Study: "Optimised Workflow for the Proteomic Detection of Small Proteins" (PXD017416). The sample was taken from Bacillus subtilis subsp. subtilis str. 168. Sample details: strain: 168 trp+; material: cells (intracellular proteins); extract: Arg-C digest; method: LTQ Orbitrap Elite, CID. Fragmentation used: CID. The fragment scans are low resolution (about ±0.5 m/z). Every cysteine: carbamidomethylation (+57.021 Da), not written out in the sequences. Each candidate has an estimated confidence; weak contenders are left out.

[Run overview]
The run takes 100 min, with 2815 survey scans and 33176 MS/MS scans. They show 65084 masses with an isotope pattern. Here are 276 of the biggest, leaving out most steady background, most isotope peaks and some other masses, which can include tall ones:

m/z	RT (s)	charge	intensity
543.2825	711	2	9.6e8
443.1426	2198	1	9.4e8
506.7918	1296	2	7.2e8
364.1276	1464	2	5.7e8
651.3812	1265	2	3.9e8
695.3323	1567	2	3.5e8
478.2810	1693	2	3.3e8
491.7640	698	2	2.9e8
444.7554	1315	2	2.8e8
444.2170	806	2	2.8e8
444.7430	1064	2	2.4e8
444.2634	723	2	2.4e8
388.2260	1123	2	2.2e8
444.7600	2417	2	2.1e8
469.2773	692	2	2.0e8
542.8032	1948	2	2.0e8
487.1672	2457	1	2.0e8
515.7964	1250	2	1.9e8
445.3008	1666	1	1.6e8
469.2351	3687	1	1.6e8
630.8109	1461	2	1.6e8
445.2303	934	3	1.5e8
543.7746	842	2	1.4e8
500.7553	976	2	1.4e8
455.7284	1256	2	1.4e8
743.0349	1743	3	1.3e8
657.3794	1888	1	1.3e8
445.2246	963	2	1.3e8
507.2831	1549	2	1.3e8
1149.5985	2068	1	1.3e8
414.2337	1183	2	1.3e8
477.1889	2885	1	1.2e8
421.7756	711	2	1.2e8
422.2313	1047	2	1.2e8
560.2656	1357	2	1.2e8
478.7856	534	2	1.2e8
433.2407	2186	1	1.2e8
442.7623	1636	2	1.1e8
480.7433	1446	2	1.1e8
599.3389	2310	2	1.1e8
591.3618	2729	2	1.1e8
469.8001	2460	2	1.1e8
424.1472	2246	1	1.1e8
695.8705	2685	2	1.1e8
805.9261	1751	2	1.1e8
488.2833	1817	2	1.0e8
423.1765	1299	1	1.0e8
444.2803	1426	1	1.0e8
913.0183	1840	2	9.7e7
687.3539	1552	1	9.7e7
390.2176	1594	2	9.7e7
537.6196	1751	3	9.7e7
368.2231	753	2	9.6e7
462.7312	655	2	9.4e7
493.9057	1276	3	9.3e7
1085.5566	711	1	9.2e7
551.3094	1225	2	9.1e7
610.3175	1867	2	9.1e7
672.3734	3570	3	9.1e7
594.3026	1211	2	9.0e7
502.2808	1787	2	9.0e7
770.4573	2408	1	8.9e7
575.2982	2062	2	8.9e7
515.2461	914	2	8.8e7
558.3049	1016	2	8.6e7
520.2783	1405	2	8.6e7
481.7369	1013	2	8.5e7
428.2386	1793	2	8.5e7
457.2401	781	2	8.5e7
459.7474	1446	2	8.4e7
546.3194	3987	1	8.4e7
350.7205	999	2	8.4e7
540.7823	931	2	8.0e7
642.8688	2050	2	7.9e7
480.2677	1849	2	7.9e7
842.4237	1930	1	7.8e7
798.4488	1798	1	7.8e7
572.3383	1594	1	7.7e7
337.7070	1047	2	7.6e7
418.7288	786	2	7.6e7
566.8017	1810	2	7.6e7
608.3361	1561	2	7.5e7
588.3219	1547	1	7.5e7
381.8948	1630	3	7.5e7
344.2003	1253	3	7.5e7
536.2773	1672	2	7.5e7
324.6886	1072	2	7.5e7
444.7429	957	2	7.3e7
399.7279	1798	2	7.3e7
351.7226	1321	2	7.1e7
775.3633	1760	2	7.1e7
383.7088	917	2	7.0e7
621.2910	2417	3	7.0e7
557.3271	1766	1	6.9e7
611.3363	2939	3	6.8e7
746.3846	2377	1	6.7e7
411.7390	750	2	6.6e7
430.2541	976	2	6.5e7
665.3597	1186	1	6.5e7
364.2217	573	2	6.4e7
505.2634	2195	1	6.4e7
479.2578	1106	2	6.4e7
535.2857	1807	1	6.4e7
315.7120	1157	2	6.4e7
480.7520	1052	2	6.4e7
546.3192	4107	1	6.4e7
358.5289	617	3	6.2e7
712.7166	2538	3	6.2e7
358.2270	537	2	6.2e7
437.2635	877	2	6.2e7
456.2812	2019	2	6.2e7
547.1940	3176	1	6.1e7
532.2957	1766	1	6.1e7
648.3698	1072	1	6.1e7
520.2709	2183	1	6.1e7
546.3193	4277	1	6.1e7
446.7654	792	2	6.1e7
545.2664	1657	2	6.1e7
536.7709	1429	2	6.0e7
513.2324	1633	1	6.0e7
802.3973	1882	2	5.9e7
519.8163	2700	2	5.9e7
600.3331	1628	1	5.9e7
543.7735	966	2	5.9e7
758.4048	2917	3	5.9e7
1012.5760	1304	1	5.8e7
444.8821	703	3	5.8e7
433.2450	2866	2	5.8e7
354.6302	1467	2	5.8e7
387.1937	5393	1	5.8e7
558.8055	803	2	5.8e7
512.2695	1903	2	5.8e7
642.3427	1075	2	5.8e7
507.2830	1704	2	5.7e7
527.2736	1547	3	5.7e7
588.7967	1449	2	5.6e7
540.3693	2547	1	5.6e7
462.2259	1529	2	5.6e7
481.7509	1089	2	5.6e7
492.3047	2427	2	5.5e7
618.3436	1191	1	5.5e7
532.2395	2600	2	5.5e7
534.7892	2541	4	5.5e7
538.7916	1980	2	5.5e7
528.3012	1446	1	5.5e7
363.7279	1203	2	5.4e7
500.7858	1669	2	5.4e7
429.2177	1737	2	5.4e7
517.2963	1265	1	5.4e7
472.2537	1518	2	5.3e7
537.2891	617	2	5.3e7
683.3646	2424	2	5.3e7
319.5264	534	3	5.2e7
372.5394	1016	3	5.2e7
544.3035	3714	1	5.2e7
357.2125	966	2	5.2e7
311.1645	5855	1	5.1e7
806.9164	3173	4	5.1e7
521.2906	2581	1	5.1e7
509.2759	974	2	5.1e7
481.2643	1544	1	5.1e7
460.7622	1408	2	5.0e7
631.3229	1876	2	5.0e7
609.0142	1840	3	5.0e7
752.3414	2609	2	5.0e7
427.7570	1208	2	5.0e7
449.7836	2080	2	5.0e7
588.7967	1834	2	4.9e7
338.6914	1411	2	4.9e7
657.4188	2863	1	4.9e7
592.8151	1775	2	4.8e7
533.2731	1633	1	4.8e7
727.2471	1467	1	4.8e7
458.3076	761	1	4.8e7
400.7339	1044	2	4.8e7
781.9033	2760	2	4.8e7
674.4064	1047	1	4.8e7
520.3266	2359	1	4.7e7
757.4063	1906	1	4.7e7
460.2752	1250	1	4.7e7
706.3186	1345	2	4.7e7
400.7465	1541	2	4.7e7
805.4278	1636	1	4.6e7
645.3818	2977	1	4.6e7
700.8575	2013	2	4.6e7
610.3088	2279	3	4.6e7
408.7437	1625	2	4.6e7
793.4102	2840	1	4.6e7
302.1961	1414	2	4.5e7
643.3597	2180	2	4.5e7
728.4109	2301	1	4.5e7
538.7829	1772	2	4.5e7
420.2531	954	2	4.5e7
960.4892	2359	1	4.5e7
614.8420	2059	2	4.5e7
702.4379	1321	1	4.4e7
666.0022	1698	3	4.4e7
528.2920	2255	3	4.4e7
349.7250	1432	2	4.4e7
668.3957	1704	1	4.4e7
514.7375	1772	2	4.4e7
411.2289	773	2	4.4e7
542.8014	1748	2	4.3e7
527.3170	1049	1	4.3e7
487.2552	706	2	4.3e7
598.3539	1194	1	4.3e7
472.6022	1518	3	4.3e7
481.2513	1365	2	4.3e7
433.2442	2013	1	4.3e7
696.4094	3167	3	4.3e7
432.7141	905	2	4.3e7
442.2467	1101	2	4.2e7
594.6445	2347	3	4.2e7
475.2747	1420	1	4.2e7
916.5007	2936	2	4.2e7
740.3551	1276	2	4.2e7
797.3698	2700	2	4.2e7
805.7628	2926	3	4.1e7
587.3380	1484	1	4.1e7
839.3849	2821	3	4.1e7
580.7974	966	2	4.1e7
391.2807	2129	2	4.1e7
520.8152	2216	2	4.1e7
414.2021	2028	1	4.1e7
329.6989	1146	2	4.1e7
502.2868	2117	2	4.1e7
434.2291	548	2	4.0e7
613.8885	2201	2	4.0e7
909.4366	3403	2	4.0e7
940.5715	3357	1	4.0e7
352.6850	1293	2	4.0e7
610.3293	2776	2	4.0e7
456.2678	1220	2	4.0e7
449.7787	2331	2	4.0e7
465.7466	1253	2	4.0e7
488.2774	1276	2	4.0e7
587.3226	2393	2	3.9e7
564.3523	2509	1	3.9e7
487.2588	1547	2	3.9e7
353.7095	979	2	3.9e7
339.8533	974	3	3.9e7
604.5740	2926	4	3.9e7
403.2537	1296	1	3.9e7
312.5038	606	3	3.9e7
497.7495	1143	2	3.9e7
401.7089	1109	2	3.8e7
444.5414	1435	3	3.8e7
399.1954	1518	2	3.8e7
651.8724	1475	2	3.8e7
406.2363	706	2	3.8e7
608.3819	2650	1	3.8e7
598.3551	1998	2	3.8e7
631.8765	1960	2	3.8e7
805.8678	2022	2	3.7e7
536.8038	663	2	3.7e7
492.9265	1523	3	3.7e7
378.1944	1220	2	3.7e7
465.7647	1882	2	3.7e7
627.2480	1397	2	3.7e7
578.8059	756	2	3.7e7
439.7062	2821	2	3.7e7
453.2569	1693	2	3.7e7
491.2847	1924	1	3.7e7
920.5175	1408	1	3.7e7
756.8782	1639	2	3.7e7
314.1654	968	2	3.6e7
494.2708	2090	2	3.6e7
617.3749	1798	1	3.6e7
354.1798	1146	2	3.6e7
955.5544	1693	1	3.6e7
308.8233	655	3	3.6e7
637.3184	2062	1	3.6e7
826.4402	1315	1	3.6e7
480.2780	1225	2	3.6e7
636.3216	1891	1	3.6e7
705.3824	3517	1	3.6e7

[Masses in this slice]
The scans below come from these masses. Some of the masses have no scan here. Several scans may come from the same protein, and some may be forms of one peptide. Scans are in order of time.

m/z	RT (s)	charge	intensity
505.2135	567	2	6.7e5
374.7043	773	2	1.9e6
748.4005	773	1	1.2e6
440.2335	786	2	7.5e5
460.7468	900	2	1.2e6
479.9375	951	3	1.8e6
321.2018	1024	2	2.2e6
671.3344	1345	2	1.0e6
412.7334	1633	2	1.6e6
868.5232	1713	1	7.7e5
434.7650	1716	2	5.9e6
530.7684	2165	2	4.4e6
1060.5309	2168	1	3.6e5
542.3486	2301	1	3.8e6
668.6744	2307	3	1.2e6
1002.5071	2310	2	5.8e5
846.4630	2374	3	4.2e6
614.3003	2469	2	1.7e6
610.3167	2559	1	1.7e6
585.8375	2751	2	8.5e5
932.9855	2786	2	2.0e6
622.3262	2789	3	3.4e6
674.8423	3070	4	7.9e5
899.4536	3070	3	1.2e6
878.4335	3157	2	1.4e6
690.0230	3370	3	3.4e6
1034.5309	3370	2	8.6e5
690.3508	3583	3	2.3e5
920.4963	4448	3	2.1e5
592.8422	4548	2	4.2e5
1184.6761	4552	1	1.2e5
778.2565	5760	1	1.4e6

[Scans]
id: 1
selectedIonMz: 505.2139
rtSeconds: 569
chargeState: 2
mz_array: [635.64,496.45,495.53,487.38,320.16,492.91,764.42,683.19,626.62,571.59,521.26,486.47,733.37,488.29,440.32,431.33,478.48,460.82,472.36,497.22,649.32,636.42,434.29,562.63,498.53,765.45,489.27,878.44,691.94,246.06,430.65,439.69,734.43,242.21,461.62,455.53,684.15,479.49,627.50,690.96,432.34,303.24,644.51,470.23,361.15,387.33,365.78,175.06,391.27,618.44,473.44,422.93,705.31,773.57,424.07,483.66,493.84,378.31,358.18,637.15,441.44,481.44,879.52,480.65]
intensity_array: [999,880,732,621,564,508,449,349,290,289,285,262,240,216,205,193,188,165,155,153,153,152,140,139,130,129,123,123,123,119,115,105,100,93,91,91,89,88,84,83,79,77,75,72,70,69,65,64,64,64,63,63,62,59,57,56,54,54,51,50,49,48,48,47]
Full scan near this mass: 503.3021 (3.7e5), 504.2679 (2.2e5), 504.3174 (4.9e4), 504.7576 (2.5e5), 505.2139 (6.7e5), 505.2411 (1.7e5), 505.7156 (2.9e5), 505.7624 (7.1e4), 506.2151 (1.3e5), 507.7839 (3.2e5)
Peptide matches:
- MNDQSCVR (prob. 99%)
Ions assigned: y1 at 175.06 | y3 at 434.29 | y4 at 521.26 | y5 at 649.32 | y6 at 764.42 | y7 at 878.44 | y7++ at 439.69 | b2 at 246.06 | b3 at 361.15 | precursor-H2O++ at 496.45 | y6 iso1 at 765.45 | y7 iso1 at 879.52

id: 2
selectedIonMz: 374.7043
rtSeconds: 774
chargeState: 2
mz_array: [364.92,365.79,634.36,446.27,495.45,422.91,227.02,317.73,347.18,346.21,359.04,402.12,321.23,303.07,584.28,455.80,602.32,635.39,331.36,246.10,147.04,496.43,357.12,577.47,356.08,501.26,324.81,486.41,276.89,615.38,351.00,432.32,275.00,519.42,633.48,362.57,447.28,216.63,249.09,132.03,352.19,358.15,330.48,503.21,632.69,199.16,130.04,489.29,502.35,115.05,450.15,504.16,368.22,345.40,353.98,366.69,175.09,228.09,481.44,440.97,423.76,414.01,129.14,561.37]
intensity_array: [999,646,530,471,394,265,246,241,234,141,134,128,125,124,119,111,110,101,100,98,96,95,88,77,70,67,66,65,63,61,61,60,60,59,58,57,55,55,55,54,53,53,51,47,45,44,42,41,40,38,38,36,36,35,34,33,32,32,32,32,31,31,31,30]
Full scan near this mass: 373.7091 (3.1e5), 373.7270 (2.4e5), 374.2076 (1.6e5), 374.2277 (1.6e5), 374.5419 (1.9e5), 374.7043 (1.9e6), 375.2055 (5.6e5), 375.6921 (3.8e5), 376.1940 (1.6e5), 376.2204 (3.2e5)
Peptide matches:
- GGGMVTVK (prob. 99%)
Ions assigned: y1 at 147.04 | y2 at 246.10 | y3 at 347.18 | y4 at 446.27 | y6 at 634.36 | y6++ at 317.73 | y7++ at 346.21 | b2 at 115.05 | b4 at 303.07 | b5 at 402.12 | b6 at 503.21 | b7 at 602.32 | y1-NH3 at 130.04 | b7-H2O at 584.28 | y4 iso1 at 447.28 | y6 iso1 at 635.39

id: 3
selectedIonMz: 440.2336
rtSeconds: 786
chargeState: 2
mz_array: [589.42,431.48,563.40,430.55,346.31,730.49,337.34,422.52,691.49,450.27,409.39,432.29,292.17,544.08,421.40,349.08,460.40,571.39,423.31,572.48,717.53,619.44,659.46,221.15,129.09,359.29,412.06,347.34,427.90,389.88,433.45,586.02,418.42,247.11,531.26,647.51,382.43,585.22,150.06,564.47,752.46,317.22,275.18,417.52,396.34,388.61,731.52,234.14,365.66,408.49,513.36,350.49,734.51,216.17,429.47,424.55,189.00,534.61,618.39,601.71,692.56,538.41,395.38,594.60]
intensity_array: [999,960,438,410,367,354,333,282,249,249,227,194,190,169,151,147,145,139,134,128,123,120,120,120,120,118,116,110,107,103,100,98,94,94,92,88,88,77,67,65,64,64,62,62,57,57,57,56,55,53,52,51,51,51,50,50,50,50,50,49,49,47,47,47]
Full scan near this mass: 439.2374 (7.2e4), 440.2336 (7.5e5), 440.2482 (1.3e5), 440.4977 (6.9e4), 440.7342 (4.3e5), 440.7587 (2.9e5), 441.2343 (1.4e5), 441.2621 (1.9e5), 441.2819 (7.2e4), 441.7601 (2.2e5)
Peptide matches:
- TSQITKAM (prob. 99%)
Ions assigned: y1 at 150.06 | y2 at 221.15 | y4 at 450.27 | y5 at 563.40 | y6 at 691.49 | y6++ at 346.31 | y7++ at 389.88 | b3 at 317.22 | b5 at 531.26 | b6 at 659.46 | b7 at 730.49 | b5-H2O at 513.36 | precursor-H2O++ at 431.48 | y5 iso1 at 564.47 | y6 iso1 at 692.56 | b7 iso1 at 731.52

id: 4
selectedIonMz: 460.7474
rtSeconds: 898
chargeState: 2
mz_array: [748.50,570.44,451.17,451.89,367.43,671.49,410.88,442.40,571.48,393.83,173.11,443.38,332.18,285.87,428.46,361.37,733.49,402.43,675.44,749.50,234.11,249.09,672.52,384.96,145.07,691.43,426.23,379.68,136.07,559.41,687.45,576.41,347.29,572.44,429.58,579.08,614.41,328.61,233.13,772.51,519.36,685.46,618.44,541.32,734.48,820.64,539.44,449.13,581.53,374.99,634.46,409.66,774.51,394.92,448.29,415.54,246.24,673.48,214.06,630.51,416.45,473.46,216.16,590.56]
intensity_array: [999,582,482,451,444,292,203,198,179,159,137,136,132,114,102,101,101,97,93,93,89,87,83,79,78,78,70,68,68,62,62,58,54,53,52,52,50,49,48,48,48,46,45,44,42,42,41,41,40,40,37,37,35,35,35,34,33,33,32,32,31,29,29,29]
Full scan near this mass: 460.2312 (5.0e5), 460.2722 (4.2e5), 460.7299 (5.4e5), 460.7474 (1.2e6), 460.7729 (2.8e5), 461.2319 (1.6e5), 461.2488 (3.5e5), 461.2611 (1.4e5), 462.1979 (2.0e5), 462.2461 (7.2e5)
Relative to scan 2, the neutral mass is about 172.09 Da heavier. Shared peaks include scan 2's y2, y3 and y6. Shifted by that mass: that scan's b6 to 675.44 (b8 here), b7 to 774.51 (b9 here).
Peptide matches:
- TAGGGMVTVK (prob. 98%)
Ions assigned: y2 at 246.24 | y3 at 347.29 | y6 at 634.46 | y7 at 691.43 | y8 at 748.50 | b2 at 173.11 | b8 at 675.44 | b9 at 774.51 | y4-H2O at 428.46 | y5-H2O at 559.41 | a2 at 145.07 | precursor-H2O++ at 451.89 | y8 iso1 at 749.50

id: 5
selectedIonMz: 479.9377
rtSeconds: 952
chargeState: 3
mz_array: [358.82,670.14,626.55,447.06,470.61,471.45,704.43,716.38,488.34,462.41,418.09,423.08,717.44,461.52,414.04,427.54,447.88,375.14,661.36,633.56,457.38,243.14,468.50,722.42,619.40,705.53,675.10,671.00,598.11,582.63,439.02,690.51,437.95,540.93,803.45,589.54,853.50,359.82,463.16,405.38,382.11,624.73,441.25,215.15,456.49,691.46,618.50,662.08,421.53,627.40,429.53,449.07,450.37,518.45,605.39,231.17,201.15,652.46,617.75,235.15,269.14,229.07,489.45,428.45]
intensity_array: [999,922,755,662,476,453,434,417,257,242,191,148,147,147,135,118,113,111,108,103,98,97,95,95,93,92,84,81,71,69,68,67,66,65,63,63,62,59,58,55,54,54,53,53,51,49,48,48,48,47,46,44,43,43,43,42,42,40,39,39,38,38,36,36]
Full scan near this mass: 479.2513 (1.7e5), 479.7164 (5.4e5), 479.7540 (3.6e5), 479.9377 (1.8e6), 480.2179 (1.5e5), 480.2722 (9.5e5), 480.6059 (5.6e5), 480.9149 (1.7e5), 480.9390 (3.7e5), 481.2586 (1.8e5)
Peptide matches:
- VSGNVKHPMLLSR (prob. 99%)
Ions assigned: y3 at 375.14 | y4 at 488.34 | y5 at 619.40 | y6 at 716.38 | y6++ at 358.82 | y7 at 853.50 | y7++ at 427.54 | y9++ at 540.93 | y11++ at 626.55 | y12++ at 670.14 | y12+++ at 447.06 | b5 at 457.38 | b7 at 722.42 | b7-H2O at 704.43 | y12-NH3++ or y12-H2O++ at 661.36 | y4 iso1 at 489.45 | b7-H2O iso1 at 705.53 | y6 iso1 at 717.44

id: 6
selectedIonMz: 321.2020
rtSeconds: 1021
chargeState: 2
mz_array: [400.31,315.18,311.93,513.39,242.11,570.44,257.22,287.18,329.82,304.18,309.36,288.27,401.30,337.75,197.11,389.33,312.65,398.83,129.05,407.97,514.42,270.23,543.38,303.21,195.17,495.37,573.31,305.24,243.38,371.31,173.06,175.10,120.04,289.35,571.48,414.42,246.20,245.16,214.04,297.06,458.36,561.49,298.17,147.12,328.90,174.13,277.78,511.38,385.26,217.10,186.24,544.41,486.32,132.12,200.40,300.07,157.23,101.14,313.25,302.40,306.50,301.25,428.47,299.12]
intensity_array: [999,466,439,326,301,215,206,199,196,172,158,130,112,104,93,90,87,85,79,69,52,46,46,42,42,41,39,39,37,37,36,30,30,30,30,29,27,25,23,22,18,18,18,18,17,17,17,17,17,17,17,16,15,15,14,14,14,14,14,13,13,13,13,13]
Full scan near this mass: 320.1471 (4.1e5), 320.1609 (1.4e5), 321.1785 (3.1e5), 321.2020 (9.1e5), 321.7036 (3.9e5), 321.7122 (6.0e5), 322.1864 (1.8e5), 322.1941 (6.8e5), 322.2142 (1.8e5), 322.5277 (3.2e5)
Peptide matches:
- AGLPGVK (prob. 99%)
Ions assigned: y2 at 246.20 | y3 at 303.21 | y4 at 400.31 | y5 at 513.39 | y5++ at 257.22 | y6 at 570.44 | b2 at 129.05 | b3 at 242.11 | precursor-H2O++ at 311.93 | y4 iso1 at 401.30 | y5 iso1 at 514.42 | y6 iso1 at 571.48

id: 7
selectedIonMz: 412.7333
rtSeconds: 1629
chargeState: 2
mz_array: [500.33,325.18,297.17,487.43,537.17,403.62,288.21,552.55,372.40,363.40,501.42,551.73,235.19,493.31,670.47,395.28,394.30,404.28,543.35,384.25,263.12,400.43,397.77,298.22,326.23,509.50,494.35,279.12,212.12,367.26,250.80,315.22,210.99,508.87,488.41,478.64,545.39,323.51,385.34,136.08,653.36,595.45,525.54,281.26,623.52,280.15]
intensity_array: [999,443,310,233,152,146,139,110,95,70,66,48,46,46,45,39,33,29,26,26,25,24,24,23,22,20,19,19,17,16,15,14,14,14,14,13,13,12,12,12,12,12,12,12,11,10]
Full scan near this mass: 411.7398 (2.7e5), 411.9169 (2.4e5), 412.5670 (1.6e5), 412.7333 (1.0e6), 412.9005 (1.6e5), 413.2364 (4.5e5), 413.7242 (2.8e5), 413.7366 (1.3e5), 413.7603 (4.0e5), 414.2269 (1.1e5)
Peptide matches:
- GPGIPDIR (prob. 99%)
Ions assigned: y2 at 288.21 | y4 at 500.33 | y6 at 670.47 | y7++ at 384.25 | b4 at 325.18 | b6 at 537.17 | a4 at 297.17 | a5 at 394.30 | precursor-H2O++ at 403.62 | y4 iso1 at 501.42

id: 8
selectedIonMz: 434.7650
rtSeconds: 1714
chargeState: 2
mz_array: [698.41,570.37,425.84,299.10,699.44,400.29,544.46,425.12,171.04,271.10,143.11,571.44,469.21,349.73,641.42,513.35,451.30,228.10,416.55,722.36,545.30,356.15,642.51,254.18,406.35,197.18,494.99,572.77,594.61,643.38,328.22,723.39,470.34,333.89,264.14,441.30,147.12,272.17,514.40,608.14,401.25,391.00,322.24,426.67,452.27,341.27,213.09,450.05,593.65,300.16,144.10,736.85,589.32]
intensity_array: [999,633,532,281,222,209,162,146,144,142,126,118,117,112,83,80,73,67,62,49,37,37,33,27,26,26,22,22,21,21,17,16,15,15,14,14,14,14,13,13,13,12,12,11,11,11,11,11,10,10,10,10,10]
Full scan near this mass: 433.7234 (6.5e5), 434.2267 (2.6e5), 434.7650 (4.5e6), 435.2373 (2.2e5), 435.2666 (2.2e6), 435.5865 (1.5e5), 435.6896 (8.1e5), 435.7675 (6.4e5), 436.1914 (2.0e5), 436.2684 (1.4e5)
Relative to scan 6, the neutral mass is about 227.13 Da heavier. Recurring here: that scan's y4, y5 and y6. Shifted by that mass: that scan's b2 to 356.15 (b5 here), b3 to 469.21 (b6 here).
Peptide matches:
- GLGAGLPGVK (prob. 99%)
Ions assigned: y4 at 400.29 | y5 at 513.35 | y6 at 570.37 | y7 at 641.42 | y8 at 698.41 | y8++ at 349.73 | y9++ at 406.35 | b2 at 171.04 | b4 at 299.10 | b5 at 356.15 | b6 at 469.21 | b9 at 722.36 | b6-H2O at 451.30 | a2 at 143.11 | a4 at 271.10 | precursor-H2O++ at 425.84 | y4 iso1 at 401.25 | b6-H2O iso1 at 452.27 | b6 iso1 at 470.34 | y5 iso1 at 514.40 | y6 iso1 at 571.44 | y7 iso1 at 642.51 | y8 iso1 at 699.44 | b9 iso1 at 723.39

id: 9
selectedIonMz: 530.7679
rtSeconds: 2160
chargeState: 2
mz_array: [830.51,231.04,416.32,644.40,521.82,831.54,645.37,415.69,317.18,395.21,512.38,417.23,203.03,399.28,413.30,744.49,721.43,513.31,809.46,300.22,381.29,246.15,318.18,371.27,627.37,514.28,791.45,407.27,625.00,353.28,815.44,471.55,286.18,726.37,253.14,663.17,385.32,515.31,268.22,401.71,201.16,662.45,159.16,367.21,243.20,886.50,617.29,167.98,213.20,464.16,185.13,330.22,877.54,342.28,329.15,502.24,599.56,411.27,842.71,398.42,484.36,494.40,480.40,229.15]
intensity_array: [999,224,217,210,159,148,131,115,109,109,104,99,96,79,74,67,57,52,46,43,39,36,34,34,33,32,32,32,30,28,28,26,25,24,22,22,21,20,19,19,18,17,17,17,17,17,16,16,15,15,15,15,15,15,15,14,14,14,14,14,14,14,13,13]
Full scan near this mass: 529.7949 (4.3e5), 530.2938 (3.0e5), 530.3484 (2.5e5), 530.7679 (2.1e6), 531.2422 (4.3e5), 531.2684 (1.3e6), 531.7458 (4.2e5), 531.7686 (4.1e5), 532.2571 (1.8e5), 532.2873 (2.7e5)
Peptide matches:
- TEWDIVAAR (prob. 90%)
Ions assigned: y2 at 246.15 | y3 at 317.18 | y4 at 416.32 | y6 at 644.40 | y7 at 830.51 | y7++ at 415.69 | b2 at 231.04 | b3 at 417.23 | b5 at 645.37 | b6 at 744.49 | b7 at 815.44 | y3-NH3 at 300.22 | y5-NH3 at 512.38 | b6-H2O at 726.37 | a2 at 203.03 | precursor-H2O++ at 521.82 | y7 iso1 at 831.54

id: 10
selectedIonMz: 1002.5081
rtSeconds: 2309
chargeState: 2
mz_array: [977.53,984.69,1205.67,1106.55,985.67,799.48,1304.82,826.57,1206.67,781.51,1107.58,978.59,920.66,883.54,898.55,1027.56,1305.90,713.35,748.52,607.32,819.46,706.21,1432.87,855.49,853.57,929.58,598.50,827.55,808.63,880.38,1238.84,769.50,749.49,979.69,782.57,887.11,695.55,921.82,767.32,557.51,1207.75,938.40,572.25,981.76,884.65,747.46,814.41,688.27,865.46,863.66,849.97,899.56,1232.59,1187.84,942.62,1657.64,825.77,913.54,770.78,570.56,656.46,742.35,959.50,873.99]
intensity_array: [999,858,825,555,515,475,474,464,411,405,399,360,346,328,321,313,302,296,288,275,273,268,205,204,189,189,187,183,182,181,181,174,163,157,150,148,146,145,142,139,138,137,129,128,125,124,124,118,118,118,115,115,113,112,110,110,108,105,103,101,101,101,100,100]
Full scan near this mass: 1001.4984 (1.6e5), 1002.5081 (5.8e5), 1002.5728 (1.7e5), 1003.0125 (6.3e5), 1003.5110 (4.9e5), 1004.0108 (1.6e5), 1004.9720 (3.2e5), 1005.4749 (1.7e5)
Peptide matches:
- EELAEKVVEGTAGGGMVTVK (prob. 90%)
Ions assigned: y8 at 748.52 | y9 at 819.46 | y10 at 920.66 | y11 at 977.53 | y12 at 1106.55 | y13 at 1205.67 | y14 at 1304.82 | y15 at 1432.87 | b5 at 572.25 | b7 at 799.48 | b8 at 898.55 | b9 at 1027.56 | b7-H2O or y16++ at 781.51 | y8 iso1 at 749.49 | b8 iso1 at 899.56 | y10 iso1 at 921.82 | y11 iso1 at 978.59 | y12 iso1 at 1107.58 | y13 iso1 at 1206.67 | y14 iso1 at 1305.90

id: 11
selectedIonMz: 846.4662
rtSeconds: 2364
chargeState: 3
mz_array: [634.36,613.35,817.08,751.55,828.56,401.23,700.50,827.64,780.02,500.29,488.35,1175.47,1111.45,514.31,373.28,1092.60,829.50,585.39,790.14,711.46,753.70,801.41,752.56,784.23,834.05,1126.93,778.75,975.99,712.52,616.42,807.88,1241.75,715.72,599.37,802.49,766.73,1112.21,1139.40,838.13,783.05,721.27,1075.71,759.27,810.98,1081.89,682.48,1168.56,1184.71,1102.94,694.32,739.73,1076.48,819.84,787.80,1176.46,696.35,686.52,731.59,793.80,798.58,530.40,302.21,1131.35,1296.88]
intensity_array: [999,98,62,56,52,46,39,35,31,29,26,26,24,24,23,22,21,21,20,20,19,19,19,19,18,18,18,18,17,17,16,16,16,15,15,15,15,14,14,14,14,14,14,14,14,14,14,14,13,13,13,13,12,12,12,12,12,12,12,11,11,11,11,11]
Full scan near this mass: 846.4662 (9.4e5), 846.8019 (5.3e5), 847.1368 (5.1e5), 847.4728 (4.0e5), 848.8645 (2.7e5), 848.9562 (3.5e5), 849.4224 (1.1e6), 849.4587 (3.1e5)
Peptide matches: unknown

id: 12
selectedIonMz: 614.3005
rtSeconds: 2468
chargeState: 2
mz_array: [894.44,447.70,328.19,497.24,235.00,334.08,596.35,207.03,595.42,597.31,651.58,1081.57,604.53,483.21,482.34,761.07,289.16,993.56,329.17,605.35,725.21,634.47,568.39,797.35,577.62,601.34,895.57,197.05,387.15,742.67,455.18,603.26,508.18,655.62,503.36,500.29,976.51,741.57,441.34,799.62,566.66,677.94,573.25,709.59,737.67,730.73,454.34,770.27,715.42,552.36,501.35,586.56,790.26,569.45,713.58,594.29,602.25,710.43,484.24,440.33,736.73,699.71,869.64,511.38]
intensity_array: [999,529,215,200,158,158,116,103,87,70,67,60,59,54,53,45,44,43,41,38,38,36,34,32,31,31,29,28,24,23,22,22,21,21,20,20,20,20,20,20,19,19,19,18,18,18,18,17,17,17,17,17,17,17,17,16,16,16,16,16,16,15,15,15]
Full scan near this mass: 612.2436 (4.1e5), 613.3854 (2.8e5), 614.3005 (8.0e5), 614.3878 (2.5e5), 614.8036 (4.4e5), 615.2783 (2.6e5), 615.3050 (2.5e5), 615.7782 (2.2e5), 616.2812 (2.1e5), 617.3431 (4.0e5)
Peptide matches:
- SFVPYMDKIQ (prob. 90%)
Ions assigned: y4 at 503.36 | y5 at 634.47 | y6 at 797.35 | y7 at 894.44 | y7++ at 447.70 | y8 at 993.56 | y8++ at 497.24 | b2 at 235.00 | b3 at 334.08 | b6 at 725.21 | b9 at 1081.57 | y8-NH3 at 976.51 | a2 at 207.03 | y7 iso1 at 895.57

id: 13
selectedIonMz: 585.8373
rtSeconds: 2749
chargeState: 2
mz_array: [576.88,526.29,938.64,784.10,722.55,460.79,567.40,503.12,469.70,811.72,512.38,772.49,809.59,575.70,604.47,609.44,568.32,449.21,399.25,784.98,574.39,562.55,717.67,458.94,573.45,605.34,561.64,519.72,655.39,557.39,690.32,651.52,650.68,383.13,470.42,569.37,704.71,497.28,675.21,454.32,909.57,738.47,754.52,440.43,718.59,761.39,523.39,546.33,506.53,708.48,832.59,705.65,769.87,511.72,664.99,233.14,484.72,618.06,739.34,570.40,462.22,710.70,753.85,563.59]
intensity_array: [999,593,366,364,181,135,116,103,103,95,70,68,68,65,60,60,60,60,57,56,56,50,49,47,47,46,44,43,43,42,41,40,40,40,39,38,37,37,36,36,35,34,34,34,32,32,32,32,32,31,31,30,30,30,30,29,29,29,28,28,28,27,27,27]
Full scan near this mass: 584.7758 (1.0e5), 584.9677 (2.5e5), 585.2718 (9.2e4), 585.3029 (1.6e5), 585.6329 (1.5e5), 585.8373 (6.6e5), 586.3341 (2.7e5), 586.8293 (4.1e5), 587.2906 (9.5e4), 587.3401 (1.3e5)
Peptide matches:
- REIPIISELT (prob. 99%)
Ions assigned: y2 at 233.14 | y4 at 449.21 | y7 at 772.49 | b3 at 399.25 | b5 at 609.44 | b6 at 722.55 | b7 at 809.59 | b8 at 938.64 | b8++ at 469.70 | b9++ at 526.29 | y7-H2O at 754.52 | b8-H2O++ at 460.79 | precursor-H2O++ at 576.88

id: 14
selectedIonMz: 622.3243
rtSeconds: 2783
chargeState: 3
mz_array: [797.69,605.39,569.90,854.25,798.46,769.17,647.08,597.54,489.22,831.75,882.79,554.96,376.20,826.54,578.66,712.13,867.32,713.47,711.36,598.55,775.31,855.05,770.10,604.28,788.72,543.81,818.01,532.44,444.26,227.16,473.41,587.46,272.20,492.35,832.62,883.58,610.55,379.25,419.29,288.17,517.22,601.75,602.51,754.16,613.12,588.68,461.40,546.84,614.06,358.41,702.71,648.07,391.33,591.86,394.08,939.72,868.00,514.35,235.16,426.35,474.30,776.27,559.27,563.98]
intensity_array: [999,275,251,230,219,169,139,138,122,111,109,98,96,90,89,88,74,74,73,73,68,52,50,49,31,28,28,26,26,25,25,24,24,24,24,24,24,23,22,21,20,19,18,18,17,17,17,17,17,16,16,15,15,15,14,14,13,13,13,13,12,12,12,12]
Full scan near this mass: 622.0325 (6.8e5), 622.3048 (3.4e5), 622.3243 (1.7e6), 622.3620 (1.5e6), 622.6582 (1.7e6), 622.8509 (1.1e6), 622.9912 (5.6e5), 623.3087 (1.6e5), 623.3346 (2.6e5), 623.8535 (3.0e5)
Peptide matches:
- TGLGDEVTFTEIKDLAR (prob. 99%)
Ions assigned: y8++ at 473.41 | y10++ at 597.54 | y11++ at 647.08 | y12++ at 711.36 | y13++ at 769.17 | y14++ at 797.69 | y15++ at 854.25 | y15+++ at 569.90 | y16++ at 882.79 | b3 at 272.20 | b5 at 444.26 | y7-H2O at 826.54

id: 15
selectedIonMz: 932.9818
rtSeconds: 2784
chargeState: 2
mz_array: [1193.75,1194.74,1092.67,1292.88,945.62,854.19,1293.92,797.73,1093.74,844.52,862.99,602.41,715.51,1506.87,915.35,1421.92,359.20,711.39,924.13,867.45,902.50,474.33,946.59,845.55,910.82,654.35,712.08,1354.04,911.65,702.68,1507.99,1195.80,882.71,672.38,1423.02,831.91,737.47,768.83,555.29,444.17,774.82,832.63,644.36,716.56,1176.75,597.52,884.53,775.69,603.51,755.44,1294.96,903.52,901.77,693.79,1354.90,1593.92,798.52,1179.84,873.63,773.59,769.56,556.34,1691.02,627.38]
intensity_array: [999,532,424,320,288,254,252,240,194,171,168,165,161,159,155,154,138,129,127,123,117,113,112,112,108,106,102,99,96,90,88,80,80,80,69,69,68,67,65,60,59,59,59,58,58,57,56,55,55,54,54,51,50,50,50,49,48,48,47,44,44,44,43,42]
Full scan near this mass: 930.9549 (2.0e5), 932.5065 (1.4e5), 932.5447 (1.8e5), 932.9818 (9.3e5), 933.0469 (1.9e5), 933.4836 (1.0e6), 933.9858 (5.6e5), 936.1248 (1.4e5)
Same neutral mass as scan 14, in a different charge state and at about the same time. Recurring here: that scan's b5, y10++, y12++, y14++, y15++ and y16++.
Peptide matches:
- TGLGDEVTFTEIKDLAR (prob. 99%)
Ions assigned: y3 at 359.20 | y4 at 474.33 | y5 at 602.41 | y6 at 715.51 | y7 at 844.52 | y8 at 945.62 | y9 at 1092.67 | y10 at 1193.75 | y10++ at 597.52 | y11 at 1292.88 | y12 at 1421.92 | y12++ at 711.39 | y14 at 1593.92 | y14++ at 797.73 | y15++ at 854.19 | y16++ at 882.71 | b5 at 444.17 | b7 at 672.38 | b8 at 773.59 | b14 at 1506.87 | b16 at 1691.02 | y10-NH3 at 1176.75 | y12-H2O++ at 702.68 | y16-H2O++ at 873.63 | b6-H2O at 555.29 | b7-H2O at 654.35 | b8-H2O at 755.44 | b9-H2O at 902.50 | a7 at 644.36 | precursor-H2O++ at 924.13 | y5 iso1 at 603.51 | y6 iso1 at 716.56 | y7 iso1 at 845.55 | b9-H2O iso1 at 903.52 | y8 iso1 at 946.59 | y9 iso1 at 1093.74 | y10 iso1 at 1194.74 | y11 iso1 at 1293.92 | y12 iso1 at 1423.02 | b14 iso1 at 1507.99

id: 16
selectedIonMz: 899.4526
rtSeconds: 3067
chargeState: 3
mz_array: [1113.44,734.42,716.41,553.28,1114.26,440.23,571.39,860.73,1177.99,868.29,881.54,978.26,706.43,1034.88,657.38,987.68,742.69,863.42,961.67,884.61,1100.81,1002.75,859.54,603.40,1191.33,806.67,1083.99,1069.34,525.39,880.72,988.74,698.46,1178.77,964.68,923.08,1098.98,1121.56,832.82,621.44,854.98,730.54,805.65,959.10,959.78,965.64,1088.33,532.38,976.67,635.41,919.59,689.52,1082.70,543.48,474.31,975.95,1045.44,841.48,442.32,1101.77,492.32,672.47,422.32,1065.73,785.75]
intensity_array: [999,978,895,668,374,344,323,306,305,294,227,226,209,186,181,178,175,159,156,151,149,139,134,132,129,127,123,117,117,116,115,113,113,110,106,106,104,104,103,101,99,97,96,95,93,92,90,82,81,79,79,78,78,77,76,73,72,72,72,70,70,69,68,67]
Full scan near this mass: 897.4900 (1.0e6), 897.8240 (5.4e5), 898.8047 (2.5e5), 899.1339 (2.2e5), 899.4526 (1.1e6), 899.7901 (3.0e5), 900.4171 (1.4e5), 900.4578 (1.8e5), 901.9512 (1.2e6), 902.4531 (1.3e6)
Peptide matches:
- AENNAKSFVPYMDKIQEVVSNVGR selected as M+1 (prob. 55%)
- AEN[Deamidated]NAKSFVPYMDKIQEVVSNVGR (prob. 15%)
- AENNAKSFVPYMDKIQ[Deamidated]EVVSNVGR (prob. 10%)
- AENN[Deamidated]AKSFVPYMDKIQEVVSNVGR (prob. 10%)
The 1 Da shift has two readings: isotope or deamidation.
Ions assigned (top candidate): y5 at 532.38 | y7 at 730.54 | y8 at 859.54 | y9 at 987.68 | y10 at 1100.81 | y12++ at 672.47 | y15++ at 868.29 | y18++ at 1034.88 | y19++ at 1098.98 | y21++ at 1191.33 | y22+++ at 832.82 | b9 at 961.67 | b13++ at 734.42 | b15++ at 854.98 | b7-NH3 at 698.46 | y9 iso1 at 988.74 | y10 iso1 at 1101.77

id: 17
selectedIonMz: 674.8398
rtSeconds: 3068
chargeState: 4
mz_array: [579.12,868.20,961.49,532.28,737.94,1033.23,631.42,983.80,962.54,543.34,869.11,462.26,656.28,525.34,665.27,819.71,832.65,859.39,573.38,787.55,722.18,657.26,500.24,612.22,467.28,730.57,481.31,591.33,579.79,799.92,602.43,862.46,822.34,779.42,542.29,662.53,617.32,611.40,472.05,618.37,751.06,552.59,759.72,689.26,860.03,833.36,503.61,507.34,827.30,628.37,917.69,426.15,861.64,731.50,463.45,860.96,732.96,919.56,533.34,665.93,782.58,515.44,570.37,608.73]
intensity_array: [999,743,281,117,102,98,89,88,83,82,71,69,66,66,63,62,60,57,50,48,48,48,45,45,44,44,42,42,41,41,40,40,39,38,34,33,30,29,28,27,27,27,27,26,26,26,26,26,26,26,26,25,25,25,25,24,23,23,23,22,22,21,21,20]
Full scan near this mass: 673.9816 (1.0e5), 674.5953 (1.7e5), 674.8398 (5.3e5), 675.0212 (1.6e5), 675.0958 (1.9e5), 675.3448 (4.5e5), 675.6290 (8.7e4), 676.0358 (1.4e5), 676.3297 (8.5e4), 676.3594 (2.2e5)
Peptide matches:
- AENNAKSFVPYMDKIQEVVSNVGR selected as M+1 (prob. 65%)
- AENNAKSFVPYMDKIQ[Deamidated]EVVSNVGR (prob. 20%)
The 1 Da shift has two readings: isotope or deamidation.
Ions assigned (top candidate): y5 at 532.28 | y6 at 631.42 | y13++ at 737.94 | y15++ at 868.20 | y15+++ at 579.12 | b5 at 500.24 | b6 at 628.37 | b8 at 862.46 | b9 at 961.49 | b17++ at 983.80 | b18++ at 1033.23 | y5 iso1 at 533.34 | b9 iso1 at 962.54

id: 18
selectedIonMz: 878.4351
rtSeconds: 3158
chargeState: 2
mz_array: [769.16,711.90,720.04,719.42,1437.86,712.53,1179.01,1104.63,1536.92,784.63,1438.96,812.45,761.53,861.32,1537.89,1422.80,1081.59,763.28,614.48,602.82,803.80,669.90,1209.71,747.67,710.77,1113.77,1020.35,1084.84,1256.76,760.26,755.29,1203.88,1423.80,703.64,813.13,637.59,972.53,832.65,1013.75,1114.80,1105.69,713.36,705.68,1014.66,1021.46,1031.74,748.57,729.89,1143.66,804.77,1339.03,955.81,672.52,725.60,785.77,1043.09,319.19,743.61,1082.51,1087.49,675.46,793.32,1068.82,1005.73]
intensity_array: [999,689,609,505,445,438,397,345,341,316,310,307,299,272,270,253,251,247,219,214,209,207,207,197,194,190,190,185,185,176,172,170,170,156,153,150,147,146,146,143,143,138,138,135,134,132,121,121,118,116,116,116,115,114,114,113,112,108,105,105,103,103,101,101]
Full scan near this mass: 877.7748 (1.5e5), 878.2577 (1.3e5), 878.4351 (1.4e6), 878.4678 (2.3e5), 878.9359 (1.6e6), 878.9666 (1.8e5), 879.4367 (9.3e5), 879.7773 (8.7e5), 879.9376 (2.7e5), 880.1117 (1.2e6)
Compared with scan 12, the neutral mass is about 528.27 Da heavier. Recurring here: that scan's b9. Shifted by that mass, divided by the ion's charge: scan 12's y4 to 1031.74 (y9 here), y7 to 1422.80 (y12 here), y7++ to 711.90 (y12++ here), y8++ to 761.53 (y13++ here).
Peptide matches:
- SFVPYMDKIQEVVSN (prob. 99%)
Ions assigned: y3 at 319.19 | y6 at 675.46 | y9 at 1031.74 | y12 at 1422.80 | y12++ at 711.90 | y13++ at 761.53 | b9 at 1081.59 | b10 at 1209.71 | b11++ at 669.90 | b12 at 1437.86 | b12++ at 719.42 | b13 at 1536.92 | b13++ at 769.16 | b14++ or a7 at 812.45 | b9 iso1 at 1082.51 | y12 iso1 at 1423.80 | b12 iso1 at 1438.96 | b13 iso1 at 1537.89

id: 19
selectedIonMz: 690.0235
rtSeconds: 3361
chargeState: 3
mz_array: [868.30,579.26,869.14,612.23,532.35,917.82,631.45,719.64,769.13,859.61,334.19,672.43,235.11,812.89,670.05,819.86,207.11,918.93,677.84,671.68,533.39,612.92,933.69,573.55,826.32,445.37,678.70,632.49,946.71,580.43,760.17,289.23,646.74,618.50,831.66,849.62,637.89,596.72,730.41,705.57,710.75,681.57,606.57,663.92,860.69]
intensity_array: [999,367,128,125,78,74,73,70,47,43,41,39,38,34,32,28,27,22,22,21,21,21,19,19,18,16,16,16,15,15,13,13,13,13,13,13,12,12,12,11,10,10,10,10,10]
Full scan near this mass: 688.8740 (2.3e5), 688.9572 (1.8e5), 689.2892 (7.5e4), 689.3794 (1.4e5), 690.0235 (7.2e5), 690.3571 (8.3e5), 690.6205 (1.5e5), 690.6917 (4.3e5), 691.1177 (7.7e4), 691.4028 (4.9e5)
Against scan 18, the neutral mass is about 312.19 Da heavier. Shared peaks include that scan's b11++, b12++ and b13++. Moved by the same mass, divided by the ion's charge: scan 18's y3 to 631.45 (y6 here), y12++ to 868.30 (y15++ here), y13++ to 917.82 (y16++ here).
Peptide matches:
- SFVPYMDKIQEVVSNVGR (prob. 99%)
Ions assigned: y5 at 532.35 | y6 at 631.45 | y8 at 859.61 | y12++ at 672.43 | y15++ at 868.30 | y15+++ at 579.26 | y16++ at 917.82 | y16+++ at 612.23 | b2 at 235.11 | b3 at 334.19 | b11++ at 670.05 | b12++ at 719.64 | b13++ at 769.13 | a2 at 207.11 | y5 iso1 at 533.39 | y6 iso1 at 632.49 | y8 iso1 at 860.69

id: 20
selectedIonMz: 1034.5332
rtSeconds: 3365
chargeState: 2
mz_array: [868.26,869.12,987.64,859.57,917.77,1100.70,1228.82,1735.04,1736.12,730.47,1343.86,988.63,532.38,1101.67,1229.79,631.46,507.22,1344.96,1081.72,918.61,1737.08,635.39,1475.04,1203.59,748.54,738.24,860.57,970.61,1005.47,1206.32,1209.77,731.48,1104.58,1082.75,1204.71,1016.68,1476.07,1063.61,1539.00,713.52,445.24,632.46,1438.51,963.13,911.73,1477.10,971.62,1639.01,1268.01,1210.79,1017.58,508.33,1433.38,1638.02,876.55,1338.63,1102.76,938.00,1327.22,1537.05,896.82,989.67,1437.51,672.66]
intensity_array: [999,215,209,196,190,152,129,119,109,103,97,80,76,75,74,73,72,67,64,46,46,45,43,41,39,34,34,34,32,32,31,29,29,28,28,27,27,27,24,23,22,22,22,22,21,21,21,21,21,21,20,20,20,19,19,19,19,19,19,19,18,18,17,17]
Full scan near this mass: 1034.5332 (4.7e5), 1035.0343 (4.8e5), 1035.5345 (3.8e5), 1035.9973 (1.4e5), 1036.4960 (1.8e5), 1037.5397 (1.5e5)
The same neutral mass as scan 19, at another charge and at about the same time. Recurring here: that scan's y5, y6, y8, y15++ and y16++.
Peptide matches:
- SFVPYMDKIQEVVSNVGR (prob. 99%)
Ions assigned: y4 at 445.24 | y5 at 532.38 | y6 at 631.46 | y7 at 730.47 | y8 at 859.57 | y9 at 987.64 | y10 at 1100.70 | y11 at 1228.82 | y12 at 1343.86 | y13++ at 738.24 | y15 at 1735.04 | y15++ at 868.26 | y16++ at 917.77 | b9 at 1081.72 | b10 at 1209.77 | y7-NH3 at 713.52 | y9-NH3 at 970.61 | b9-H2O at 1063.61 | y6 iso1 at 632.46 | y7 iso1 at 731.48 | y8 iso1 at 860.57 | y9-NH3 iso1 at 971.62 | y9 iso1 at 988.63 | y10 iso1 at 1101.67 | y11 iso1 at 1229.79 | y12 iso1 at 1344.96 | y15 iso1 at 1736.12

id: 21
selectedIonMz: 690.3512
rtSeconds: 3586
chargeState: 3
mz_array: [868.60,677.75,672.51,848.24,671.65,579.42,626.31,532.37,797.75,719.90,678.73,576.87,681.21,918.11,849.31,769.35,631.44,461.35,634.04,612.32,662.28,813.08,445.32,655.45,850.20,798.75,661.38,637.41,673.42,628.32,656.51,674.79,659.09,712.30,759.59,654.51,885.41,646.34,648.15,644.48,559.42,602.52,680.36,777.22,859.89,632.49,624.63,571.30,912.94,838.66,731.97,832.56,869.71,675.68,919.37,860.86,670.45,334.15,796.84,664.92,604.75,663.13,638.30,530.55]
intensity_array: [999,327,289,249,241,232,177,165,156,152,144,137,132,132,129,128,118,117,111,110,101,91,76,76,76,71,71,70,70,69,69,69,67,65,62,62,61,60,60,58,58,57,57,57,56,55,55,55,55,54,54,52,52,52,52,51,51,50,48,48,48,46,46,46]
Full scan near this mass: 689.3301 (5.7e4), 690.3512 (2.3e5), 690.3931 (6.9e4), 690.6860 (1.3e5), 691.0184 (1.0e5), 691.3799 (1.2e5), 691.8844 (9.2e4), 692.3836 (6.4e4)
Compared with scan 20, this peptide measures about 0.98 Da heavier. The peaks in common include that scan's y4, y5, y6, y15++ and y16++.
Peptide matches:
- SFVPYMDKIQ[Deamidated]EVVSNVGR (prob. 85%)
Ions assigned: y4 at 445.32 | y5 at 532.37 | y6 at 631.44 | y15++ at 868.60 | y15+++ at 579.42 | y16++ at 918.11 | b3 at 334.15 | b12++ at 719.90 | b13++ at 769.35 | b14++ at 813.08 | y6 iso1 at 632.49

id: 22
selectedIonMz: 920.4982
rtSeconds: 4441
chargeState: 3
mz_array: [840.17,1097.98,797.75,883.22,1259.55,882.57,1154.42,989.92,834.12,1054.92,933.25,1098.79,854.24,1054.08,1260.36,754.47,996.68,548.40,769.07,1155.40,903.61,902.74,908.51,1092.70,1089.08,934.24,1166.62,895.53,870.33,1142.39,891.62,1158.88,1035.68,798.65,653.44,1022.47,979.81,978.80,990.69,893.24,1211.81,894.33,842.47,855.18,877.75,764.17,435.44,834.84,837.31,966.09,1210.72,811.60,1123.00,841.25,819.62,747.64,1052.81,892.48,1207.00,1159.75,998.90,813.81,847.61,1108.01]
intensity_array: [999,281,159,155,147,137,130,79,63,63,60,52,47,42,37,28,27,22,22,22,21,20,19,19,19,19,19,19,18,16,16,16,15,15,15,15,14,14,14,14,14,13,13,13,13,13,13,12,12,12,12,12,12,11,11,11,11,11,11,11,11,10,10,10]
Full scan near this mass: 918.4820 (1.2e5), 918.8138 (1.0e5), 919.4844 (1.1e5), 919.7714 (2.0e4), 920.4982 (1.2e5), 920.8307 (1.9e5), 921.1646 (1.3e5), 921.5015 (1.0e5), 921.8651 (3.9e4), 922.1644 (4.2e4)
Relative to scan 14, the neutral mass is about 894.52 Da heavier. Recurring here: that scan's y13++, y14++, y15++ and y16++.
Peptide matches:
- EIPIISELTGLGDEVTFTEIKDLAR (prob. 99%)
Ions assigned: y13++ at 769.07 | y14++ at 797.75 | y15++ at 854.24 | y16++ at 882.57 | y17++ at 933.25 | y18++ at 989.92 | y19++ at 1054.08 | y20++ at 1097.98 | y21++ at 1154.42 | y23++ at 1259.55 | y23+++ at 840.17 | b9 at 996.68 | b5-H2O at 548.40 | a7 at 754.47

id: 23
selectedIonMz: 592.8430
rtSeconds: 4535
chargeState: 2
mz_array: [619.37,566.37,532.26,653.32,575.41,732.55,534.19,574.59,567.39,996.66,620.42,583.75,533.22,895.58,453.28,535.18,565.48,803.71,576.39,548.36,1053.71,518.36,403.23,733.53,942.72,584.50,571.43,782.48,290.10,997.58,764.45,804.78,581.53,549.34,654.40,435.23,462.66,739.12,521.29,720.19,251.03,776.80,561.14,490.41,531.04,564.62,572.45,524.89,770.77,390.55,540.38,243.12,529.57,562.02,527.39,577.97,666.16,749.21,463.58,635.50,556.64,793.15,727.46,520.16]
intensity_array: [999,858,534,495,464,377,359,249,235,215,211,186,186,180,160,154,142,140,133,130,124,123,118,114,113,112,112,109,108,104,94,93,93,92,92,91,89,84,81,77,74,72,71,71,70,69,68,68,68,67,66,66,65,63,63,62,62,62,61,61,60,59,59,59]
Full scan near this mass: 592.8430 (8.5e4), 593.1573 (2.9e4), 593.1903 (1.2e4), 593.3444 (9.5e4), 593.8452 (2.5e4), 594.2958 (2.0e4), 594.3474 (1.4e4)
Peptide matches:
- EIPIISELTGL (prob. 99%)
Ions assigned: y3 at 290.10 | y4 at 403.23 | y5 at 532.26 | y6 at 619.37 | y7 at 732.55 | y9 at 942.72 | b2 at 243.12 | b4 at 453.28 | b5 at 566.37 | b6 at 653.32 | b7 at 782.48 | b8 at 895.58 | b9 at 996.66 | b10 at 1053.71 | b4-H2O at 435.23 | b5-H2O at 548.36 | b6-H2O at 635.50 | b7-H2O at 764.45 | precursor-H2O++ at 583.75 | y5 iso1 at 533.22 | b5 iso1 at 567.39 | y6 iso1 at 620.42 | b6 iso1 at 654.40 | y7 iso1 at 733.53 | b9 iso1 at 997.58

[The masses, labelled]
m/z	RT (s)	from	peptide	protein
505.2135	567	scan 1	MNDQSCVR	rsbT
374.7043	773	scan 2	GGGMVTVK	yaaK
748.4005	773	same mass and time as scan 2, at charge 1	GGGMVTVK	yaaK
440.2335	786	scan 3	TSQITKAM	atpG
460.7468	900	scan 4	TAGGGMVTVK	yaaK
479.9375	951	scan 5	VSGNVKHPMLLSR	atpG
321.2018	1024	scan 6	AGLPGVK	rsbT
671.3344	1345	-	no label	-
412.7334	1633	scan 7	GPGIPDIR	rsbT
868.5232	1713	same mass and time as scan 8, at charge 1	GLGAGLPGVK	rsbT
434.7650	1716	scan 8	GLGAGLPGVK	rsbT
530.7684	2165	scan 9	TEWDIVAAR	rsbT
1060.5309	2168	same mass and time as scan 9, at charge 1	TEWDIVAAR	rsbT
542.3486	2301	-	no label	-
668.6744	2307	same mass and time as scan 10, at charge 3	EELAEKVVEGTAGGGMVTVK	yaaK
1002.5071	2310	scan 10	EELAEKVVEGTAGGGMVTVK	yaaK
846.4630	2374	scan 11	no label	-
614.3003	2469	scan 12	SFVPYMDKIQ	atpG
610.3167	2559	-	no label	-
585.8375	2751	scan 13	REIPIISELT	atpG
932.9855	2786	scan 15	TGLGDEVTFTEIKDLAR	atpG
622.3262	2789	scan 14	TGLGDEVTFTEIKDLAR	atpG
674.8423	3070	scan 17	AENNAKSFVPYMDKIQEVVSNVGR selected as M+1 (uncertain)	atpG
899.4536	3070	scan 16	AENNAKSFVPYMDKIQEVVSNVGR selected as M+1 (uncertain)	atpG
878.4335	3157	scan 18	SFVPYMDKIQEVVSN	atpG
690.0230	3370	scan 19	SFVPYMDKIQEVVSNVGR	atpG
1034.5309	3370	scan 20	SFVPYMDKIQEVVSNVGR	atpG
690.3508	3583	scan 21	SFVPYMDKIQ[Deamidated]EVVSNVGR	atpG
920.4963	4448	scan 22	EIPIISELTGLGDEVTFTEIKDLAR	atpG
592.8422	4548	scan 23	EIPIISELTGL	atpG
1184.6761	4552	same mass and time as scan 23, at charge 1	EIPIISELTGL	atpG
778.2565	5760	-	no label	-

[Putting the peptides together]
- Scans 1, 6, 7, 8 and 9: 5 peptides of Serine/threonine-protein kinase RsbT (rsbT, P42411). These scans cover residues 1-8, 11-19, 80-87 and 99-108 of its 133 residues.
- Scans 2, 4 and 10: 3 peptides of Nucleoid-associated protein YaaK (yaaK, P24281). These scans cover residues 27-46 of its 107 residues.
- Scans 3, 5, 12, 13, 14, 15, 16, 17, 18, 19, 20, 21, 22 and 23: 10 peptides of ATP synthase gamma chain (atpG, P37810). These scans cover residues 17-24, 35-71 and 129-154 of its 287 residues.